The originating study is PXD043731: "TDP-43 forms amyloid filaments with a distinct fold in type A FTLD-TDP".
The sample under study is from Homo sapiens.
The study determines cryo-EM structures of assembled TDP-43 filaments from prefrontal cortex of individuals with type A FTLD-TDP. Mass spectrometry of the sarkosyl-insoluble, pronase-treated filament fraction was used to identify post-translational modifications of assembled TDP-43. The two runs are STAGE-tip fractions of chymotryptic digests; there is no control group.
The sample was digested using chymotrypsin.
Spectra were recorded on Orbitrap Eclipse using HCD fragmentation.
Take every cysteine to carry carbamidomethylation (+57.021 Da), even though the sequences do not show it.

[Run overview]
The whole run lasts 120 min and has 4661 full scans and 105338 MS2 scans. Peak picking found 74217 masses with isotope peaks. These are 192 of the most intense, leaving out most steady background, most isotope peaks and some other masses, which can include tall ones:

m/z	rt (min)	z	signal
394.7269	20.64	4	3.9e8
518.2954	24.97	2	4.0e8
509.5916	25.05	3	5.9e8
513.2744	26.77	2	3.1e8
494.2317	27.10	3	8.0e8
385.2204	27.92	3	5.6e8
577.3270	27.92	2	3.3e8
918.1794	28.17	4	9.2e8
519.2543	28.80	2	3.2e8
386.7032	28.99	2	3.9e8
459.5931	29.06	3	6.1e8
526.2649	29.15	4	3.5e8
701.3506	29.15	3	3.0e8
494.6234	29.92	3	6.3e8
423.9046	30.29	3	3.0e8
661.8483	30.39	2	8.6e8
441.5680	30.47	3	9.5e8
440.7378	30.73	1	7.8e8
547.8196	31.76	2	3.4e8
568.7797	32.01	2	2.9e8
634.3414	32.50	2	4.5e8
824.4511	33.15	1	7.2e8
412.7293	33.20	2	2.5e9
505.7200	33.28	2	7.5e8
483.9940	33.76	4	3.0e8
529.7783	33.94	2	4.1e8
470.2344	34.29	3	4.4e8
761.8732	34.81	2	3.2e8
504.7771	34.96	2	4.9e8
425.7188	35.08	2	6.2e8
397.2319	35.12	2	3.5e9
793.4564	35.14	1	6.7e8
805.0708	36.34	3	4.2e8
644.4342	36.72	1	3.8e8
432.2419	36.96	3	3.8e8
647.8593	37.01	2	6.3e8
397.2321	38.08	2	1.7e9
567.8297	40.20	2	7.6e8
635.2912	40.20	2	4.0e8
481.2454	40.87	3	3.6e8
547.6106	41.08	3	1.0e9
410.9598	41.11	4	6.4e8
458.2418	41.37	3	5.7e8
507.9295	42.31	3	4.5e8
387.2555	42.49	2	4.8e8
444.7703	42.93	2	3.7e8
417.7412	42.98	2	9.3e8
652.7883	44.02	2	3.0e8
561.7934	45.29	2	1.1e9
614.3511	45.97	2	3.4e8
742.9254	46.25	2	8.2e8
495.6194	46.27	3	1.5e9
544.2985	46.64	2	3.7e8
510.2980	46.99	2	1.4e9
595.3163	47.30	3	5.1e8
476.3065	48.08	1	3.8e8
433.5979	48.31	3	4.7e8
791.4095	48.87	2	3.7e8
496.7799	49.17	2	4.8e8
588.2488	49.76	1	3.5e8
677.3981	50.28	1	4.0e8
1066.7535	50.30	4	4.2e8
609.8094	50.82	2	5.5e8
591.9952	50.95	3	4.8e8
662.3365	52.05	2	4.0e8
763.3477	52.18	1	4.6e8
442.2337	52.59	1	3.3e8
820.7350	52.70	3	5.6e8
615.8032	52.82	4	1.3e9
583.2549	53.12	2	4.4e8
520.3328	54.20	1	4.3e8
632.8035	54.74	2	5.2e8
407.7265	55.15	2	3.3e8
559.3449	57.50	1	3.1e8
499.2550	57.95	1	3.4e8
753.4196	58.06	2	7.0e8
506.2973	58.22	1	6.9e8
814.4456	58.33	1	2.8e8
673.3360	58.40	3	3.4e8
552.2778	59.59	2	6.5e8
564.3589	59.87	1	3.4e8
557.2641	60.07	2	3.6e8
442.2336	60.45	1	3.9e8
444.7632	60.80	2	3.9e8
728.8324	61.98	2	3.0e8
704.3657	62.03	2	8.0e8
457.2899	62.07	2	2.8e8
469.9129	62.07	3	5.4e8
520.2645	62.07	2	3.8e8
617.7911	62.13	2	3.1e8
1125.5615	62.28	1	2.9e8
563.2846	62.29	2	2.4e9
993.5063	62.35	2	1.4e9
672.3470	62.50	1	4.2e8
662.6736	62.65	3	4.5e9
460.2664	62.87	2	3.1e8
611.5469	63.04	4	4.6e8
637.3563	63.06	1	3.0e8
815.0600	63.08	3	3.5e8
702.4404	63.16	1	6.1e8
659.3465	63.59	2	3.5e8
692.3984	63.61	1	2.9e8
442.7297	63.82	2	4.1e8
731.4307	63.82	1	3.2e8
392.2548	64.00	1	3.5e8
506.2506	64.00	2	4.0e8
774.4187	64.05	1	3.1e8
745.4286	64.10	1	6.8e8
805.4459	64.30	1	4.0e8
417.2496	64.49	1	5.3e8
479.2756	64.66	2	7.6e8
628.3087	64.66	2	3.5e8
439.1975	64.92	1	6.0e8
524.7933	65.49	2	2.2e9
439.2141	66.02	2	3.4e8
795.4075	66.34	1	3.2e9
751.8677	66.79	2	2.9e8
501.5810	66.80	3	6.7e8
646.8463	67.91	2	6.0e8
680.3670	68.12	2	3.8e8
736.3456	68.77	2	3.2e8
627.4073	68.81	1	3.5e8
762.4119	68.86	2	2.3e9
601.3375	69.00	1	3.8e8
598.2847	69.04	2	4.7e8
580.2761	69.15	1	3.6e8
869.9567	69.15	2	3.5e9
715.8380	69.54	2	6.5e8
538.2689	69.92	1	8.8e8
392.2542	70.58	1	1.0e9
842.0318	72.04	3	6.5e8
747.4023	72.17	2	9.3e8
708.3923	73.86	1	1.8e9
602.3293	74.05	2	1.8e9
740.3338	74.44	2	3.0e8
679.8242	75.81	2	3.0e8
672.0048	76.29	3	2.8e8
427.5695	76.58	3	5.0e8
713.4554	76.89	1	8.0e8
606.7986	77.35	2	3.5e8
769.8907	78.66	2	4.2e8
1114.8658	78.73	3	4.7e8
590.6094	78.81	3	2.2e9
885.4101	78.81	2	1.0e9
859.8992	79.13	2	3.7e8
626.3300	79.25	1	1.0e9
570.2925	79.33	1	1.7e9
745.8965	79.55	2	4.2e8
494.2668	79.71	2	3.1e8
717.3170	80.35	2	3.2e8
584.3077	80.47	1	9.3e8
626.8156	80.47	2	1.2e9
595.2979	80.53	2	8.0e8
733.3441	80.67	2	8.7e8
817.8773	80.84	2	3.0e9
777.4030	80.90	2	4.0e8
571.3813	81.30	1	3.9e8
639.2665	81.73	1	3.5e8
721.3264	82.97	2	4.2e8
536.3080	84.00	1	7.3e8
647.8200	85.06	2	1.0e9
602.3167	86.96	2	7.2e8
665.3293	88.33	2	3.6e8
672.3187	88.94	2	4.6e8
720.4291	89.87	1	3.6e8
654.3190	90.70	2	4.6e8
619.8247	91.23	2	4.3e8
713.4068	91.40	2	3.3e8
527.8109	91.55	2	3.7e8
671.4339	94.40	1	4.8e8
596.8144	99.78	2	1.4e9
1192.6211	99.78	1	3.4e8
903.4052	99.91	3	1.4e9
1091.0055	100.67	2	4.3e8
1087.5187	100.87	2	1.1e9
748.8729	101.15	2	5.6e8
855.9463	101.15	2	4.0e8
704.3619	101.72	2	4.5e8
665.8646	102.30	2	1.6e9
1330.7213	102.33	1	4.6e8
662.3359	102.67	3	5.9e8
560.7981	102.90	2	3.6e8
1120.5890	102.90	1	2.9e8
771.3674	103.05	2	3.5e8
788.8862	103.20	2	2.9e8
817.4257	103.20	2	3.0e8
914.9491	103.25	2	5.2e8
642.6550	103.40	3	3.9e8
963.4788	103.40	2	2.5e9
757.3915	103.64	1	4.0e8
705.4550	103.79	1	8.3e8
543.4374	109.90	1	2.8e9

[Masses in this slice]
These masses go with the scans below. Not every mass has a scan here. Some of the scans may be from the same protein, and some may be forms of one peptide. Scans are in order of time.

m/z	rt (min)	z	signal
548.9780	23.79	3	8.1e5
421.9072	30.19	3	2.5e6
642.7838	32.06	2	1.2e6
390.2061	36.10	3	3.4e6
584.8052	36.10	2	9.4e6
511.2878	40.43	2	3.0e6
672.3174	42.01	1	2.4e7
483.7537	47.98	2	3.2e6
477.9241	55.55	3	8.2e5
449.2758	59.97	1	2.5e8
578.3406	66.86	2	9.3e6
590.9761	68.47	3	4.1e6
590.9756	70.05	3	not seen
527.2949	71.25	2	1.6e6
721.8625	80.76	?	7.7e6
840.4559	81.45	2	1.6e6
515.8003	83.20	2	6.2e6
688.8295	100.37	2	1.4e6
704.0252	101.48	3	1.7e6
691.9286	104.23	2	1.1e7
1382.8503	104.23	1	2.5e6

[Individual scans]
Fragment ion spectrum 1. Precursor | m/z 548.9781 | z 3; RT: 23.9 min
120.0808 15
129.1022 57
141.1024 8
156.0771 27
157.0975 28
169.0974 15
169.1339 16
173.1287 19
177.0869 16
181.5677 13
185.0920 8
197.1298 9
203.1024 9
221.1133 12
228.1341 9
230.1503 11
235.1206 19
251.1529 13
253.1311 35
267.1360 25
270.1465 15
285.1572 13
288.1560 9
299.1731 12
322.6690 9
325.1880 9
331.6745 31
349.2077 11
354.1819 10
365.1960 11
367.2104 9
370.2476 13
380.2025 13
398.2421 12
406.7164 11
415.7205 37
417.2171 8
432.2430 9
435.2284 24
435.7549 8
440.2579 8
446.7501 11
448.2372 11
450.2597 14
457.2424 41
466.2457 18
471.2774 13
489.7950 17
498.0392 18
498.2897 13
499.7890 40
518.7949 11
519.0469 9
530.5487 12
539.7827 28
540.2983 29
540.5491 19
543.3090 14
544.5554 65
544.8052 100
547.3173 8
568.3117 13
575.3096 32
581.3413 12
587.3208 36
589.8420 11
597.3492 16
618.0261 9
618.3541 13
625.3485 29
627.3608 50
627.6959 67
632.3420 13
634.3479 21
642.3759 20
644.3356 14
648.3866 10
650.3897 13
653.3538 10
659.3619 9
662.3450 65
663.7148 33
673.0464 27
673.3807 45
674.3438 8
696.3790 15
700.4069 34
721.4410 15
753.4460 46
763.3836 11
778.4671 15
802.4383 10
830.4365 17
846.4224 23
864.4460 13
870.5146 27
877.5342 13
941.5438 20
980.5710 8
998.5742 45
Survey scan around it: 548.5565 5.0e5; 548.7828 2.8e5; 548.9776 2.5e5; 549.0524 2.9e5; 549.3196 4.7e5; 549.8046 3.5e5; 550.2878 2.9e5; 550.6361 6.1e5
Sequence: NVRSPAKPVQTITPH
Conf.: 90%
Ion assignments: y1 156.0771 | y2 253.1311 | y3 354.1819 | y5 568.3117 | y6 696.3790 | y8++ 446.7501 | b6 625.3485 | b7 753.4460 | b11++ 589.8420 | y2-H2O 235.1206 | a6 597.3492 | p-NH3+++ 543.3090

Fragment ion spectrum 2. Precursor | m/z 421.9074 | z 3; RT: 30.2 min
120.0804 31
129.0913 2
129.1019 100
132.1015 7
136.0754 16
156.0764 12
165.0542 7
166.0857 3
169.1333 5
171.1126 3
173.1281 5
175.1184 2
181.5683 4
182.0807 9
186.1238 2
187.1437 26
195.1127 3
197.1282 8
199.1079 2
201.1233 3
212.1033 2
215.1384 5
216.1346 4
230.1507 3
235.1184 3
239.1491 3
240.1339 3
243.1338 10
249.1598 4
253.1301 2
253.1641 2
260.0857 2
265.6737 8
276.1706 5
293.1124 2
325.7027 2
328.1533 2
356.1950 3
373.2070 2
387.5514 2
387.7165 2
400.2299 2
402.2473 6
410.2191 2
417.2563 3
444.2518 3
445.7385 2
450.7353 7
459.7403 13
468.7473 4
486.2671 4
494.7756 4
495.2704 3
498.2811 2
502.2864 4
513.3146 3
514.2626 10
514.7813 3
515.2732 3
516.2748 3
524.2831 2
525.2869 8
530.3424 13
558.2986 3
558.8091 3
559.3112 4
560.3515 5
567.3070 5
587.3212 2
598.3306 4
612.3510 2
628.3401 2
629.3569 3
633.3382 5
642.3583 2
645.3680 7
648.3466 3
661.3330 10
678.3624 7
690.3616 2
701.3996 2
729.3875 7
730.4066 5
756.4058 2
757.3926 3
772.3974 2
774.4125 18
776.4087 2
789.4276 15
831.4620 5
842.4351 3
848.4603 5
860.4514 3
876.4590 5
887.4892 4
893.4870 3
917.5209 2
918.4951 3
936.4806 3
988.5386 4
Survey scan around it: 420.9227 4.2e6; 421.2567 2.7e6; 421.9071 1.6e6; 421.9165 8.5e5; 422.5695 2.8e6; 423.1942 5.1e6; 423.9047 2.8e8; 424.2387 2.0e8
Sequence: FKTIEDLRNK
Conf.: 99%
Ion assignments: y3 417.2563 | y4 530.3424 | y4++ 265.6737 | y5 645.3680 | y6 774.4125 | y6++ 387.7165 | y7 887.4892 | y7++ 444.2518 | y8 988.5386 | y8++ 494.7756 | b2 276.1706 | b8++ 502.2864 | b9++ 559.3112 | y1-H2O 129.1019 | y3-NH3 400.2299 | y4-NH3 513.3146 | y5-NH3 628.3401 | y6-H2O 756.4058 | y6-NH3 757.3926 | y8-NH3++ 486.2671 | int EDLR 514.2626 | immonium F 120.0804

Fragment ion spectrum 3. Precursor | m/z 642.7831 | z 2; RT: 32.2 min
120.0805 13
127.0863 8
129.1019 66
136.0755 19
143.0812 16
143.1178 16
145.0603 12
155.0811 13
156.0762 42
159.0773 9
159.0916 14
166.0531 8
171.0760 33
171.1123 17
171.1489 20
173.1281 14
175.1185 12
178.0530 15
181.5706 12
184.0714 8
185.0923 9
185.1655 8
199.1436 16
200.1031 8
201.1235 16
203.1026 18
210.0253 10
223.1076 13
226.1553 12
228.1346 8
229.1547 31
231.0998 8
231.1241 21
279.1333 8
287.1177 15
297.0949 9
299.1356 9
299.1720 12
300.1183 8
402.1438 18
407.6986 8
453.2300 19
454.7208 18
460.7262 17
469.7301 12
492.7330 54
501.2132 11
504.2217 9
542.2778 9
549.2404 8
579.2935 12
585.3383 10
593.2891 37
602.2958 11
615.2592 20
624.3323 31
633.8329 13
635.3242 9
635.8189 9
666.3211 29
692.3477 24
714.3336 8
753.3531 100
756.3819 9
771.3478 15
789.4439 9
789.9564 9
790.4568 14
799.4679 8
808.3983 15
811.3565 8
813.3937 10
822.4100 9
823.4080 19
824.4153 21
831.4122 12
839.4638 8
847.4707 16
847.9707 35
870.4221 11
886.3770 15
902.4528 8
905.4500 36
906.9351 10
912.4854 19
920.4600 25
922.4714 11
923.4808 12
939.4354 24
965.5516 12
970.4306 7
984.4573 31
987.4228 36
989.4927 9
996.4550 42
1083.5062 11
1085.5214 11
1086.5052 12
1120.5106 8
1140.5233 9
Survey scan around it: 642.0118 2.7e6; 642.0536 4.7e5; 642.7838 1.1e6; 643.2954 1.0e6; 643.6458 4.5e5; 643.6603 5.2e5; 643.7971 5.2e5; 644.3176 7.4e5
Sequence: GSGSGWSSSRGPY
Conf.: 99%
Ion assignments: y2 279.1333 | y5 579.2935 | y6 666.3211 | y7 753.3531 | y8 939.4354 | y9 996.4550 | y10 1083.5062 | y11 1140.5233 | b2 145.0603 | b3-H2O 184.0714 | immonium Y 136.0755 | immonium W 159.0916

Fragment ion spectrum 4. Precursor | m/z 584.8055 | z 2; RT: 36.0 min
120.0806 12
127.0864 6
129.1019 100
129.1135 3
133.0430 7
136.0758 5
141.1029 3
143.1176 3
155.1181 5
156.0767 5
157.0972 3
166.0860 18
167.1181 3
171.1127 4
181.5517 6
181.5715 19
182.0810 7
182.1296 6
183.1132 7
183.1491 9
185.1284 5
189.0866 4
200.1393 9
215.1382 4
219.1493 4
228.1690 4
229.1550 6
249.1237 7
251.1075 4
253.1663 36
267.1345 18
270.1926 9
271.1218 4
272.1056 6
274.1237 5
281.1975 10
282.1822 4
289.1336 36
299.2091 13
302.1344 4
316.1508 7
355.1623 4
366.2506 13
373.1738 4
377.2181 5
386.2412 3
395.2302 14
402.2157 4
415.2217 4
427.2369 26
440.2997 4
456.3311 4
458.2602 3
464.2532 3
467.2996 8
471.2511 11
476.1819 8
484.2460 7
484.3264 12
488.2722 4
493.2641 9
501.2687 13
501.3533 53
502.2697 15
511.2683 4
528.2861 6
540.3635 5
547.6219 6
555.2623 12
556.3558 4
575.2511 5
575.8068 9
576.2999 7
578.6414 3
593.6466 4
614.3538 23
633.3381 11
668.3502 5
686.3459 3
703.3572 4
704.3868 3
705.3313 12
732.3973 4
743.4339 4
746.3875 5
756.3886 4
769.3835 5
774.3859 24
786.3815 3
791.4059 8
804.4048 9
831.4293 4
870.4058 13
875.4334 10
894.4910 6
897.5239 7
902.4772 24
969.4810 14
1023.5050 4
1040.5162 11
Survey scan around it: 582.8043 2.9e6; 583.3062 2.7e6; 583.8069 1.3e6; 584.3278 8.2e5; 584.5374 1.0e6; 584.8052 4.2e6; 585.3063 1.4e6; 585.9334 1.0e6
Sequence: KAVSDICKTF
Conf.: 99%
Ion assignments: y1 166.0860 | y2 267.1345 | y3 395.2302 | y4 555.2623 | y5 668.3502 | y7 870.4058 | y8 969.4810 | y9 1040.5162 | b2 200.1393 | b3 299.2091 | b4 386.2412 | b5 501.2687 | b6 614.3538 | b7 774.3859 | b8 902.4772 | b9++ 502.2697 | y2-H2O 249.1237 | y3-H2O 377.2181 | b2-H2O 182.1296 | b2-NH3 183.1132 | b3-H2O 281.1975 | b3-NH3 282.1822 | b5-NH3 484.2460 | b9-H2O++ 493.2641 | a7 746.3875 | p-H2O++ 575.8068 | p-NH3++ 576.2999 | int VSD 302.1344 | int SDI 316.1508 | int AVSD 373.1738 | int ICK 402.2157 | int VSDI 415.2217 | int SDIC 476.1819 | immonium F 120.0806 | immonium C(cam) 133.0430

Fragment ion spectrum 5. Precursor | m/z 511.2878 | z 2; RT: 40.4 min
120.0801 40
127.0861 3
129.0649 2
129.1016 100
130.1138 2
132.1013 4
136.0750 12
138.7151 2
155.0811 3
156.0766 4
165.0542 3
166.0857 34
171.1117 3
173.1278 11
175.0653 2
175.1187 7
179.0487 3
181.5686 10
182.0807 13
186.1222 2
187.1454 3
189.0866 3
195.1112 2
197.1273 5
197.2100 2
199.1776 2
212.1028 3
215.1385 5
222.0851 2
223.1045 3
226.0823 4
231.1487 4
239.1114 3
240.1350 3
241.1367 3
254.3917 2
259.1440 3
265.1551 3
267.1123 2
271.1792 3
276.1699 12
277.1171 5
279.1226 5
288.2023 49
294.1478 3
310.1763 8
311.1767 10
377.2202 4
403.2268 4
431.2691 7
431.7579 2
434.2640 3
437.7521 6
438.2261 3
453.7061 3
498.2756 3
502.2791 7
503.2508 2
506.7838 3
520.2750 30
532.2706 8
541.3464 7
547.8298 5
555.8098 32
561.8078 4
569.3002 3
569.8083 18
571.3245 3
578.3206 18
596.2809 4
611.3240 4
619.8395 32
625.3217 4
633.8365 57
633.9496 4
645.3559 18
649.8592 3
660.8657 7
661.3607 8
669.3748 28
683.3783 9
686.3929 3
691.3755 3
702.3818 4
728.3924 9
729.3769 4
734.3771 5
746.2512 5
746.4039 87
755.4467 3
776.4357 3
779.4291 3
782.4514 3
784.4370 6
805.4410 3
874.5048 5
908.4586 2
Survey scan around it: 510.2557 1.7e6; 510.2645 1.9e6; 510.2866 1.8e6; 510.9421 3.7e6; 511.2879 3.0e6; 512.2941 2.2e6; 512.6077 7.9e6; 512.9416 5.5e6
Compared with scan 2, the neutral mass is about 242.14 Da lighter. Shared peaks include scan 2's b2. Moved by the same mass: scan 2's y3 to 175.1187 (y1 here), y4 to 288.2023 (y2 here), y5 to 403.2268 (y3 here), y6 to 532.2706 (y4 here), y7 to 645.3559 (y5 here).
Sequence: FKTIEDLR
Conf.: 99%
Ion assignments: y1 175.1187 | y2 288.2023 | y3 403.2268 | y4 532.2706 | y5 645.3559 | y6 746.4039 | y7 874.5048 | y7++ 437.7521 | b2 276.1699 | b3 377.2202 | b5++ 310.1763 | b6 734.3771 | y2-NH3 271.1792 | y6-H2O 728.3924 | y6-NH3 729.3769 | b2-NH3 259.1440 | p-H2O++ 502.2791 | immonium F 120.0801

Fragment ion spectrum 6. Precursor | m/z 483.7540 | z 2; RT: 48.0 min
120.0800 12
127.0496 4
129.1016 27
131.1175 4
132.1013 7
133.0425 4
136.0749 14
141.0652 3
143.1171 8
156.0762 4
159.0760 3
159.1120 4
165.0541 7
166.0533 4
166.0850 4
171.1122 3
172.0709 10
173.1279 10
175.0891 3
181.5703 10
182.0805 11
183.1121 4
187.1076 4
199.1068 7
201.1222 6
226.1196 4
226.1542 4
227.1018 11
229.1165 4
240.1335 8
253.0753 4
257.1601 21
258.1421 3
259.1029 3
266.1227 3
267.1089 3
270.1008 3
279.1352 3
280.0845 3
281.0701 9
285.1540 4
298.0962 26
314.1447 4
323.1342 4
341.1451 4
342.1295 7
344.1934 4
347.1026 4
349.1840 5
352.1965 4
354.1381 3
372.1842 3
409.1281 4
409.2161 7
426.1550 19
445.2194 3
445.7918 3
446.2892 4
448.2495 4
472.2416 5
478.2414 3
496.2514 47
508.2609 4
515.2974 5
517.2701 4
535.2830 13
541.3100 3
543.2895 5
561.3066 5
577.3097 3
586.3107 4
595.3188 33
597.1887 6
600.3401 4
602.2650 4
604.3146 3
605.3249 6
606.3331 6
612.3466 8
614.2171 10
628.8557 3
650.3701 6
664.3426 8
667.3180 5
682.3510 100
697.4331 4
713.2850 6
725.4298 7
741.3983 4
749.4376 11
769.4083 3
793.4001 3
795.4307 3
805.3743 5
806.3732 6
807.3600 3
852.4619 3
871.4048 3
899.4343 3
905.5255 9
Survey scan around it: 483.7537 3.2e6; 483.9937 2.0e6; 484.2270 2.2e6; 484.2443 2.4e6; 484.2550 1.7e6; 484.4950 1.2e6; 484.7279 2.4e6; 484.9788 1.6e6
Sequence: GGGLSVSSRF
Conf.: 99%
Ion assignments: y1 166.0850 | y3 409.2161 | y4 496.2514 | y5 595.3188 | y6 682.3510 | y7 795.4307 | y8 852.4619 | b3 172.0709 | b4 285.1540 | b5 372.1842 | y4-H2O 478.2414 | y5-H2O 577.3097 | y6-H2O 664.3426 | a4 257.1601 | a5 344.1934 | int GLS-H2O 240.1335 | int GLS 258.1421 | immonium F 120.0800

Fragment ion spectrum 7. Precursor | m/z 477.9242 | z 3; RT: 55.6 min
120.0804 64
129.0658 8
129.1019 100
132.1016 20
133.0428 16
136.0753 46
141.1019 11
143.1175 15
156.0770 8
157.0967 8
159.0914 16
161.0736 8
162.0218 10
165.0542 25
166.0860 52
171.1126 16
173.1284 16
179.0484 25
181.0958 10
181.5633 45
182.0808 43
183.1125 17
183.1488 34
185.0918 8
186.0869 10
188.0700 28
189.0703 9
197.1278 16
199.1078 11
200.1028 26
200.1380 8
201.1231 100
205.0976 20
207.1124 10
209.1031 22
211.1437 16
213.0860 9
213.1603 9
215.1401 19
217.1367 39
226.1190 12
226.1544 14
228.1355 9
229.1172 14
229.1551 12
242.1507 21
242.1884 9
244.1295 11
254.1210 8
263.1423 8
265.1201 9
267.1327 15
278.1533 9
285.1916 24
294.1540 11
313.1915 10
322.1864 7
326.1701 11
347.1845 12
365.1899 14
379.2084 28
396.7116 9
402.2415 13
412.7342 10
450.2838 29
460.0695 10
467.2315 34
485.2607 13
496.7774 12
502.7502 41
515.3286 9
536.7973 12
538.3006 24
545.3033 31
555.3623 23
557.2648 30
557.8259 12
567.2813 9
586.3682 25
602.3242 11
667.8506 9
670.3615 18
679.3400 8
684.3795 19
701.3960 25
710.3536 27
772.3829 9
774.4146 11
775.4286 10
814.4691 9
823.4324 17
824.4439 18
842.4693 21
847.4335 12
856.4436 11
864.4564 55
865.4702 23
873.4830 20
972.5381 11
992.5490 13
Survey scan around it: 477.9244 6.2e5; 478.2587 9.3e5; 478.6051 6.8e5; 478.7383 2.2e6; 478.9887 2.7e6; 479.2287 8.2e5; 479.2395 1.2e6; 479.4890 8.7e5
Sequence: DLNPKYDAIRIN
Conf.: 99%
Ion assignments: y3 402.2415 | y4 515.3286 | y5 586.3682 | y6 701.3960 | y7 864.4564 | y8 992.5490 | y8++ 496.7774 | y9++ 545.3033 | y10++ 602.3242 | b2 229.1172 | y2-H2O 228.1355 | y7-NH3 847.4335 | a2 201.1231 | immonium Y 136.0753

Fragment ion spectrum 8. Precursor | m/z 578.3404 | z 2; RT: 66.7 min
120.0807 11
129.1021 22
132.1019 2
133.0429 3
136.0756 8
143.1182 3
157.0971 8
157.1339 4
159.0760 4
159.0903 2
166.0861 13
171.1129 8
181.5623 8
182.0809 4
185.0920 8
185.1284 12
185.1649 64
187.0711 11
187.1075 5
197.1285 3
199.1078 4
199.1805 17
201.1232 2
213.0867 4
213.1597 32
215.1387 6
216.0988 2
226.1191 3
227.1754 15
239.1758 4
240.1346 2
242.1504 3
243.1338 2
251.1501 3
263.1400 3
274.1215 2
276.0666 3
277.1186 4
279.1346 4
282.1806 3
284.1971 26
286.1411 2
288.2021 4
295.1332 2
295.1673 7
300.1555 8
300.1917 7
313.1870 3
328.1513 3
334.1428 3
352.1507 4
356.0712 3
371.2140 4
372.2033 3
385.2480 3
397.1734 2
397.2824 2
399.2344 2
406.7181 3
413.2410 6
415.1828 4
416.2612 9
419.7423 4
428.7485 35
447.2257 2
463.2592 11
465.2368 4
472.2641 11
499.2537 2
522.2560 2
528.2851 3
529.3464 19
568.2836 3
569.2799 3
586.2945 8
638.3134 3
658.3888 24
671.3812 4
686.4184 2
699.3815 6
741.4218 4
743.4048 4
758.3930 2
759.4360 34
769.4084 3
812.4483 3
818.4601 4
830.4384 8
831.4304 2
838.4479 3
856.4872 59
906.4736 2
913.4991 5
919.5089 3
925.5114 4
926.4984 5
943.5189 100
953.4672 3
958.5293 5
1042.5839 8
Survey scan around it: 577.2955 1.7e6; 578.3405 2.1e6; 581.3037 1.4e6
Sequence: LVSPTEIQRL
Conf.: 99%
Ion assignments: y1 132.1019 | y2 288.2021 | y3 416.2612 | y4 529.3464 | y5 658.3888 | y6 759.4360 | y7 856.4872 | y7++ 428.7485 | y8 943.5189 | y8++ 472.2641 | y9 1042.5839 | b2 213.1597 | b3 300.1917 | y3-NH3 399.2344 | y6-H2O 741.4218 | y6-H2O++ 371.2140 | y7-H2O++ 419.7423 | y8-H2O 925.5114 | y8-NH3 926.4984 | y8-H2O++ 463.2592 | b3-H2O 282.1806 | a2 185.1649 | int SP-CO 157.0971 | int PT-CO 171.1129 | int SP 185.0920 | int VS 187.1075 | int PT 199.1078 | int EI-CO 215.1387 | int IQ 242.1504 | int EI 243.1338 | int SPT 286.1411 | int PTE 328.1513 | int SPTE 415.1828

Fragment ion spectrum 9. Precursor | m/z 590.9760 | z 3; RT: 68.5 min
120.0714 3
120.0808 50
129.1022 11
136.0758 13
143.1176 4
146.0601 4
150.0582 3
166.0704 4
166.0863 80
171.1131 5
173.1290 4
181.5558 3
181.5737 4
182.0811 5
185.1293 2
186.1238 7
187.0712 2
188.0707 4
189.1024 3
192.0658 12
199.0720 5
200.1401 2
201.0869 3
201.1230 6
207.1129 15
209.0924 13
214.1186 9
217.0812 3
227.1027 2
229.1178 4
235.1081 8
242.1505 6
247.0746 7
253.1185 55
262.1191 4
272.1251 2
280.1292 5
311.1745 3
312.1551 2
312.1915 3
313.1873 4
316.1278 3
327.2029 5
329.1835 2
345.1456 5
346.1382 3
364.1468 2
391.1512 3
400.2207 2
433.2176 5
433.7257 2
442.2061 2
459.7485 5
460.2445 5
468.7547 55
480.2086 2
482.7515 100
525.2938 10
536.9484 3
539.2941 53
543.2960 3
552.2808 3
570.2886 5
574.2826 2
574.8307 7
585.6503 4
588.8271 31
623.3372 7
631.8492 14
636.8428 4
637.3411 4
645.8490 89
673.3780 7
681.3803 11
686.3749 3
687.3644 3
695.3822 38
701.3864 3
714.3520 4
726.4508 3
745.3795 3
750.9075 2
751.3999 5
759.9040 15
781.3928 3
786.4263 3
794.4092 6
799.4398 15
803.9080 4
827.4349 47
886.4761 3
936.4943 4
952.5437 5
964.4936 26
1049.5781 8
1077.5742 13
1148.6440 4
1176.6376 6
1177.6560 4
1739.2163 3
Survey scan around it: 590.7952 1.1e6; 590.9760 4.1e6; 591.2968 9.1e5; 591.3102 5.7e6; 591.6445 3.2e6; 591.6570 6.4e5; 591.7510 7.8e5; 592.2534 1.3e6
Sequence: VGTERGNIHIVNVESF
Conf.: 99%
Ion assignments: y1 166.0863 | y2 253.1185 | b7 714.3520 | b8 827.4349 | b9 964.4936 | b9++ 482.7515 | b10 1077.5742 | b10++ 539.2941 | b11 1176.6376 | b11++ 588.8271 | b12++ 645.8490 | b13++ 695.3822 | b14++ 759.9040 | y2-H2O 235.1081 | y3-H2O 364.1468 | b12-H2O++ 636.8428 | b12-NH3++ 637.3411 | b13-H2O++ 686.3749 | b15-H2O++ 794.4092 | a2 129.1022 | a8 799.4398 | a9 936.4943 | a10 1049.5781 | int VN-CO 186.1238 | int ES-H2O 199.0720 | int VE-CO 201.1230 | int VN 214.1186 | int ES 217.0812 | int VE 229.1178 | int VNV 313.1873 | int IVN 327.2029 | immonium F 120.0808

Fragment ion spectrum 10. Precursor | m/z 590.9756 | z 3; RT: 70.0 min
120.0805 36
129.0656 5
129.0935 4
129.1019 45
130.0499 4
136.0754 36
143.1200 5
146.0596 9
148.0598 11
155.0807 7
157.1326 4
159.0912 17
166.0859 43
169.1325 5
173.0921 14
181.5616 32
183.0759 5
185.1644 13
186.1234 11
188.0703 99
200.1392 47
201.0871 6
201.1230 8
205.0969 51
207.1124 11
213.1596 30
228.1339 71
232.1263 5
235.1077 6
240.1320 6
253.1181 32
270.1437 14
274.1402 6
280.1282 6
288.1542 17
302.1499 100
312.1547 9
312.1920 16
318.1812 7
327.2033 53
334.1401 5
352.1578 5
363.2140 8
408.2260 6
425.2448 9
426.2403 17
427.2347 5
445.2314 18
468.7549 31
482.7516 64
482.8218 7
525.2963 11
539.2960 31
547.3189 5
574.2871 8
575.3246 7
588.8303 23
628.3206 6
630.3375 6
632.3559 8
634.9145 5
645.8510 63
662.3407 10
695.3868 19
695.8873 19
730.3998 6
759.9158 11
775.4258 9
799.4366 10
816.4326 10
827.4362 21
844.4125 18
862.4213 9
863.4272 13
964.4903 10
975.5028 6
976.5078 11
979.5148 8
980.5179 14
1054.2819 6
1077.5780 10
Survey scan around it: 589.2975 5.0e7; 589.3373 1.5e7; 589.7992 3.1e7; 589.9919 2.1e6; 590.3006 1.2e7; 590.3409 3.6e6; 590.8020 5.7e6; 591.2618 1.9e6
Same precursor as scan 9, but 2 min later. Recurring here: scan 9's b10, b10++, b11++, b12++, b13++, b14++, y1 and y2.
Sequence: VGTERGNIHIVNVESF
Conf.: 99%
Ion assignments: y1 166.0859 | y2 253.1181 | b8 827.4362 | b9 964.4903 | b9++ 482.7516 | b10 1077.5780 | b10++ 539.2960 | b11++ 588.8303 | b12++ 645.8510 | b13++ 695.3868 | b14++ 759.9158 | y2-H2O 235.1077 | b3-H2O 240.1320 | a2 129.1019 | a8 799.4366 | int IVN 327.2033 | immonium F 120.0805 | b13++ M+1 695.8873

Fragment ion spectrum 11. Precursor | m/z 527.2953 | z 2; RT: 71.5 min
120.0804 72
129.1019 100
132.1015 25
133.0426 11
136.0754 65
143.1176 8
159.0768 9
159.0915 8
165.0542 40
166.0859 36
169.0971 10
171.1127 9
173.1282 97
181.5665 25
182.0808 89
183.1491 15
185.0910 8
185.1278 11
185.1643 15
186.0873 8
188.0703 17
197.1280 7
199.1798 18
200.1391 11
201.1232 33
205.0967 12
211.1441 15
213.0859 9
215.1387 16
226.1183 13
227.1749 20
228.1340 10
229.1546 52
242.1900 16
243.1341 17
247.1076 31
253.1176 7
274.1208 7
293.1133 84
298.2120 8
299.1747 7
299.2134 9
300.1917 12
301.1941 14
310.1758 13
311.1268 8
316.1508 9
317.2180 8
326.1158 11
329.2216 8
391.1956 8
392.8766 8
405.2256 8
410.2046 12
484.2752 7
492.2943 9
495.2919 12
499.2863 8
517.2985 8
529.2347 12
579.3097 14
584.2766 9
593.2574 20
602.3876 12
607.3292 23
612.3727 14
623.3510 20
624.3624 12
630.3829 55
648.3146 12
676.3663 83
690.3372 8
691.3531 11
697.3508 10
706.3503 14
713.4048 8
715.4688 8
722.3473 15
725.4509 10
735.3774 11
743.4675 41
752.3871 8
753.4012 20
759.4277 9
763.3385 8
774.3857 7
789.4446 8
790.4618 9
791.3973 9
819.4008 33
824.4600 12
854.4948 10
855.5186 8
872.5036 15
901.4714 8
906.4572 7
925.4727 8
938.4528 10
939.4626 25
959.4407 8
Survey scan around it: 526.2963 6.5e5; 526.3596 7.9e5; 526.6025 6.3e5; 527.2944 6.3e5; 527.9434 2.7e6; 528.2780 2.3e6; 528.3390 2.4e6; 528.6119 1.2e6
Sequence: KSLTSIIEY
Conf.: 99%
Ion assignments: y1 182.0808 | y2 311.1268 | y8 925.4727 | b3 329.2216 | b5 517.2985 | b6 630.3829 | b7 743.4675 | b8 872.5036 | y2-H2O 293.1133 | b5-H2O 499.2863 | b6-H2O 612.3727 | b7-H2O 725.4509 | b8-H2O 854.4948 | a6 602.3876 | a7 715.4688 | immonium Y 136.0754

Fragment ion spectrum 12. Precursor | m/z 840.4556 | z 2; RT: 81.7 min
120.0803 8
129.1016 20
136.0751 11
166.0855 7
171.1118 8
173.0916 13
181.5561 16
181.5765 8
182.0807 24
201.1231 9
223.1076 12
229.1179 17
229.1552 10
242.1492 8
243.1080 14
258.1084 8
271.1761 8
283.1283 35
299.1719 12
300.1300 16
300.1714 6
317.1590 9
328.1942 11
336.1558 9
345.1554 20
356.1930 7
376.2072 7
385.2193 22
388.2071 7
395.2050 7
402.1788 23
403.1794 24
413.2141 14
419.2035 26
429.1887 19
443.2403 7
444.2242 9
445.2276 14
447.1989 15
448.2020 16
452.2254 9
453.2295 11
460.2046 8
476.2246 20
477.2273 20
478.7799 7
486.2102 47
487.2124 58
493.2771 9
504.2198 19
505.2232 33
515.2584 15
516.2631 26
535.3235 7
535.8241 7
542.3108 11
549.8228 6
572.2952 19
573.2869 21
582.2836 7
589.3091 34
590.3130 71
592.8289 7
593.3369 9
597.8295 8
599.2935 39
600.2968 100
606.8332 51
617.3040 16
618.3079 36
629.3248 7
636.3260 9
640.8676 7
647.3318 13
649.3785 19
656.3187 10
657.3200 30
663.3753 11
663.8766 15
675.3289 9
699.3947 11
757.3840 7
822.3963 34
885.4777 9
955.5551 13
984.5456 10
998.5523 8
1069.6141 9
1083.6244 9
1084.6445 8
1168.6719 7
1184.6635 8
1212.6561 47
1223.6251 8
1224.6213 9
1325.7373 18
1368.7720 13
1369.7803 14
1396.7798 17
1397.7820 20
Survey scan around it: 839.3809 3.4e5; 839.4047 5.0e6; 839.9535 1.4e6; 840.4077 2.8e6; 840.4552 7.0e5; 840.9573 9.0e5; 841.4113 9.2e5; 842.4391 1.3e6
Sequence: LDVKTRLEQEIATY selected as M+1
Conf.: 99%
Ion assignments: y1 182.0807 | y2 283.1283 | y10 1223.6251 | b2 229.1179 | b8 955.5551 | b9++ 542.3108 | b10 1212.6561 | b10++ 606.8332 | b11 1325.7373 | b11++ 663.3753 | b12 1396.7798 | y3-H2O 336.1558 | b10-H2O++ 597.8295 | a2 201.1231 | a10 1184.6635 | immonium Y 136.0751 | b11++ M+1 663.8766 | y10 M+1 1224.6213 | b12 M+1 1397.7820

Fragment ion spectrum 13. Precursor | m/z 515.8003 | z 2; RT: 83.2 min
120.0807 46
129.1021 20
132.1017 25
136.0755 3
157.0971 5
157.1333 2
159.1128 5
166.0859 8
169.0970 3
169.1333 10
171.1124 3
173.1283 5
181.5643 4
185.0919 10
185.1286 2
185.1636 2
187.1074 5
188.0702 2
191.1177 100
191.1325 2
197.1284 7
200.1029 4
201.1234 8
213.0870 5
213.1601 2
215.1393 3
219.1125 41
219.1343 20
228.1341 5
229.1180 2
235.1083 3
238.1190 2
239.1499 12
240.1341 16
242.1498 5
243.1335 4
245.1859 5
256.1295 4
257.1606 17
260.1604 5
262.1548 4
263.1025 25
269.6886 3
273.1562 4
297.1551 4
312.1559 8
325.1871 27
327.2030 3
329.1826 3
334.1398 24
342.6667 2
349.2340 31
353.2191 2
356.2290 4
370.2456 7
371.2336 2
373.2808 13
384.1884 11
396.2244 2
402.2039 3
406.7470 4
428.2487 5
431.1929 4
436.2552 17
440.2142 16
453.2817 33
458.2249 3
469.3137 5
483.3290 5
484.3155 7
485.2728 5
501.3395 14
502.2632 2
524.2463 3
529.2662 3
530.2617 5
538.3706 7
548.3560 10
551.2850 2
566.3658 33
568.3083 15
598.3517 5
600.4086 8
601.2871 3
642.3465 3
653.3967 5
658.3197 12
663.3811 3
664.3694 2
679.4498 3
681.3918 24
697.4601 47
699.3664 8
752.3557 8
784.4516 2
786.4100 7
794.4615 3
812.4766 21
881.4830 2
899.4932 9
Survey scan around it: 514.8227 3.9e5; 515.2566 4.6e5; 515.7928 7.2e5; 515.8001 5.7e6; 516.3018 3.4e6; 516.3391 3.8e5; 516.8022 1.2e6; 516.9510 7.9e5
Sequence: AFDPVQKIL
Conf.: 99%
Ion assignments: y1 132.1017 | y2 245.1859 | y3 373.2808 | y4 501.3395 | y5 600.4086 | y6 697.4601 | y6++ 349.2340 | y7++ 406.7470 | b2 219.1125 | b3 334.1398 | b4 431.1929 | b5 530.2617 | b6 658.3197 | b7 786.4100 | b8 899.4932 | y4-H2O 483.3290 | y4-NH3 484.3155 | b8-H2O 881.4830 | a2 191.1177 | a5 502.2632 | int PV-CO 169.1333 | int DP-CO 185.0919 | int PV 197.1284 | int DP 213.0870 | int VQ 228.1341 | int FD-CO 235.1083 | int QK 257.1606 | int FD 263.1025 | int DPV 312.1559 | int PVQ 325.1871 | int VQK 356.2290 | int QKI 370.2456 | int DPVQ 440.2142 | int PVQK 453.2817 | int VQKI 469.3137 | int PVQKI 566.3658 | immonium F 120.0807

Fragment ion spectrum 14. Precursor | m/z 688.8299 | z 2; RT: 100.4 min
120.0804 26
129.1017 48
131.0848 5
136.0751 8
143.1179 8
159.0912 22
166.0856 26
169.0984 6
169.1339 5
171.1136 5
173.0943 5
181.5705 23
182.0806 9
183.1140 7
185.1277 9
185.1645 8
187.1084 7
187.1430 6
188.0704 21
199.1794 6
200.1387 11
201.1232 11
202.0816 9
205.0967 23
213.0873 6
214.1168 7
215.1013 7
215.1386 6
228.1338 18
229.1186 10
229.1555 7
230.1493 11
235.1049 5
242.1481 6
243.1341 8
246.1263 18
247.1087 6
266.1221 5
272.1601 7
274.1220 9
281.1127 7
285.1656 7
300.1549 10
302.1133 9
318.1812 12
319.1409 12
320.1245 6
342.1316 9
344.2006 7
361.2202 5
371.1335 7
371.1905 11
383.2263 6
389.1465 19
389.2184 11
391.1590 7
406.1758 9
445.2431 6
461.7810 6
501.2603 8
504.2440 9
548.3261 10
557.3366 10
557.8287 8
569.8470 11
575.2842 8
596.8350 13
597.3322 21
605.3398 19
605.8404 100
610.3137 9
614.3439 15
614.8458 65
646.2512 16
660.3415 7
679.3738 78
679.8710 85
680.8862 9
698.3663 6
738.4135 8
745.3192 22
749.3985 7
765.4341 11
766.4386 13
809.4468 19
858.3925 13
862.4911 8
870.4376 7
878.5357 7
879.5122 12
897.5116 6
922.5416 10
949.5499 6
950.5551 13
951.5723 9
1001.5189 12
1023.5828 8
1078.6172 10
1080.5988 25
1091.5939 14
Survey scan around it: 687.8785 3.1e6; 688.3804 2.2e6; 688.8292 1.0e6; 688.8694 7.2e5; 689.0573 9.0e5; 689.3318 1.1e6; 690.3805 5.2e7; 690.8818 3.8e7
Sequence: CLDQEVIISNW
Conf.: 90%
Ion assignments: y1 205.0967 | y2 319.1409 | y3 406.1758 | b2 274.1220 | b3 389.1465 | b5 646.2512 | b6 745.3192 | b7 858.3925 | y2-NH3 302.1133 | b3-H2O 371.1335 | a2 246.1263 | immonium W 159.0912

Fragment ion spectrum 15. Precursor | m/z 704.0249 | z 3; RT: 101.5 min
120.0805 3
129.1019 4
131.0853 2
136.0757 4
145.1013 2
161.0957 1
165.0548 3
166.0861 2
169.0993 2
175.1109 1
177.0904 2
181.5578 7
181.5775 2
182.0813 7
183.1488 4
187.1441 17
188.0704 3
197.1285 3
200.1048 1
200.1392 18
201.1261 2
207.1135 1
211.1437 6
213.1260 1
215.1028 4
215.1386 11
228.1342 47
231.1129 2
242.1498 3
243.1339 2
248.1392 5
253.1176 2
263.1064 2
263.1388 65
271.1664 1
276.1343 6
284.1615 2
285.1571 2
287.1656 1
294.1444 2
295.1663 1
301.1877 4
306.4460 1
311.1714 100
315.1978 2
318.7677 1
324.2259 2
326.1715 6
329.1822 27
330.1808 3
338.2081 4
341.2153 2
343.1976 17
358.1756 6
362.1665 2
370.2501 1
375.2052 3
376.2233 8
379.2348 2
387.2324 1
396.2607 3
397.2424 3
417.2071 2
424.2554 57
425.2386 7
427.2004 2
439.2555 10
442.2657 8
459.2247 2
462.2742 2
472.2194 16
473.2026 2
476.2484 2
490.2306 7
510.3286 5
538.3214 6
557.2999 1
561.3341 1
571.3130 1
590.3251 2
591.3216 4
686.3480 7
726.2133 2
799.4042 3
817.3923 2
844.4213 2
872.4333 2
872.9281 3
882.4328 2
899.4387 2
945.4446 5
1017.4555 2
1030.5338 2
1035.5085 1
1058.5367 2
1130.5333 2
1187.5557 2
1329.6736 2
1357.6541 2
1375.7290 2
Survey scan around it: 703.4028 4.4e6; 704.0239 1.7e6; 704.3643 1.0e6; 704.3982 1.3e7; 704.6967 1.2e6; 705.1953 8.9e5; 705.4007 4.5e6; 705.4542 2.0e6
Sequence: ARTDLEMQIEGLKEELAY selected as M+1
Conf.: 90%
Ion assignments: y1 182.0813 | y2 253.1176 | b5 557.2999 | b6 686.3480 | b7 817.3923 | b8 945.4446 | b9 1058.5367 | b10 1187.5557 | b12 1357.6541 | b15++ 872.4333 | y15-NH3++ 882.4328 | b4-NH3 427.2004 | b14-NH3++ 799.4042 | a9 1030.5338 | a12 1329.6736 | immonium Y 136.0757 | b15++ M+1 872.9281

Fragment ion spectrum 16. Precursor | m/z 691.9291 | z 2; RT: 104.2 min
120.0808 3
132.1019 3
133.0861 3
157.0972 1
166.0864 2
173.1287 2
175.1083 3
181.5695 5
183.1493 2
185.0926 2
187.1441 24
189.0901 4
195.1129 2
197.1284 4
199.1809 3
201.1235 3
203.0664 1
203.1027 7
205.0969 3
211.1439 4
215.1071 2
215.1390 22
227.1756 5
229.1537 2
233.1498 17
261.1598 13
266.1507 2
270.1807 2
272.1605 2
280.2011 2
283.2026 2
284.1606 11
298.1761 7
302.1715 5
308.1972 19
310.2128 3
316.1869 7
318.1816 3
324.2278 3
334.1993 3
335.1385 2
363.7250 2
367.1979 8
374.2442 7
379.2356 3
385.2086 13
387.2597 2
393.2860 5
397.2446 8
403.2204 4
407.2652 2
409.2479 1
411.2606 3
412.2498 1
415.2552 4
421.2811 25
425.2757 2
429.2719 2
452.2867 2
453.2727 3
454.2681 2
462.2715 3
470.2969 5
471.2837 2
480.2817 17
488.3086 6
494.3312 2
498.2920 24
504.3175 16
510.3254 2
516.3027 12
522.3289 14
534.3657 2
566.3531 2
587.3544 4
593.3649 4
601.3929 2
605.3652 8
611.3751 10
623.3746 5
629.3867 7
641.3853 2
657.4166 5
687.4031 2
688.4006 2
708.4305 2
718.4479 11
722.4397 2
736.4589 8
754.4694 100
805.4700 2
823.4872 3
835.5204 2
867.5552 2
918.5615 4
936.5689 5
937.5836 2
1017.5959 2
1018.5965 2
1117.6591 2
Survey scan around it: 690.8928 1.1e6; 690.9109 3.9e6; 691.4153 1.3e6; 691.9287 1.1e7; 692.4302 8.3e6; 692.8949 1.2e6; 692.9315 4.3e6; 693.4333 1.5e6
Sequence: TLTSLIPPILTTL
Conf.: 99%
Ion assignments: y1 132.1019 | y2 233.1498 | y3 334.1993 | y6 657.4166 | y7 754.4694 | y8 867.5552 | b2 215.1390 | b3 316.1869 | b4 403.2204 | b5 516.3027 | b6 629.3867 | b8 823.4872 | b9 936.5689 | y4-H2O 429.2719 | y7-H2O 736.4589 | b2-H2O 197.1284 | b3-H2O 298.1761 | b4-H2O 385.2086 | b5-H2O 498.2920 | b6-H2O 611.3751 | b7-H2O 708.4305 | b9-H2O 918.5615 | a2 187.1441 | a5 488.3086 | a6 601.3929 | int SL-CO 173.1287 | int TT-CO 175.1083 | int IP-CO 183.1493 | int TT-H2O 185.0926 | int PP 195.1129 | int LI-CO 199.1809 | int SL 201.1235 | int TT 203.1027 | int IP 211.1439 | int LI 227.1756 | int LTS-H2O 284.1606 | int LTS 302.1715 | int IPP 308.1972 | int LIP 324.2278 | int SLIP 411.2606 | int LTSL 415.2552 | int LIPP 421.2811 | int PILT 425.2757 | int PPILT 522.3289 | int PPILTT 623.3746

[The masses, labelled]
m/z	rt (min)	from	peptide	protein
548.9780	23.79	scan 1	NVRSPAKPVQTITPH	STXBP5
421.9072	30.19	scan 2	FKTIEDLRNK	KRT16 (or a close relative)
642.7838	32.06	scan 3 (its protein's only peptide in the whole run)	GSGSGWSSSRGPY	HRNR (rests on one peptide)
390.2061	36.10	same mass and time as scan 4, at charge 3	KAVSDICKTF	FERMT2
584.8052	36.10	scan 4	KAVSDICKTF	FERMT2
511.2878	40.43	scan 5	FKTIEDLR	KRT16 (or a close relative)
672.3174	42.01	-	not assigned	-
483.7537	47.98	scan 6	GGGLSVSSRF	KRT16 (or a close relative)
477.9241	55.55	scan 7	DLNPKYDAIRIN	FERMT2
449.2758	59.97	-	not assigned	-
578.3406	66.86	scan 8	LVSPTEIQRL	STXBP5 (or a close relative)
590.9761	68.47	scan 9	VGTERGNIHIVNVESF	STXBP5
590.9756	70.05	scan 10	VGTERGNIHIVNVESF	STXBP5
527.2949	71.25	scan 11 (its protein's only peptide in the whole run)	KSLTSIIEY	MTA1 (or a close relative) (rests on one peptide)
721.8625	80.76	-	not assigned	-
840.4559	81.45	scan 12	LDVKTRLEQEIATY selected as M+1	KRT16 (or a close relative)
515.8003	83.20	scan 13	AFDPVQKIL	STXBP5 (or a close relative)
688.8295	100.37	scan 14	CLDQEVIISNW	MT-ND5
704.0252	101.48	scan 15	ARTDLEMQIEGLKEELAY selected as M+1	KRT16 (or a close relative)
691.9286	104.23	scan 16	TLTSLIPPILTTL	MT-ND5
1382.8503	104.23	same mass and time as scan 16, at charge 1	TLTSLIPPILTTL	MT-ND5

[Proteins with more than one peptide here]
- Scans 1, 8, 9, 10 and 13: 4 peptides of Syntaxin-binding protein 5 (STXBP5, Q5T5C0). These scans cover residues 64-72, 159-174, 265-279 and 1007-1016 of its 1151 residues. 2 of the peptides could also come from a close relative.
- Scans 2, 5, 6, 12 and 15: 5 peptides of Keratin, type I cytoskeletal 16 (KRT16, P08779). These scans cover residues 47-56, 168-177, 233-250 and 404-417 of its 473 residues. 4 of the peptides could also come from a close relative.
- Scans 4 and 7: 2 peptides of Fermitin family homolog 2 (FERMT2, Q96AC1). These scans cover residues 121-130 and 281-292 of its 680 residues.
- Scans 14 and 16: 2 peptides of NADH-ubiquinone oxidoreductase chain 5 (MT-ND5, P03915). These scans cover residues 11-23 and 56-66 of its 603 residues.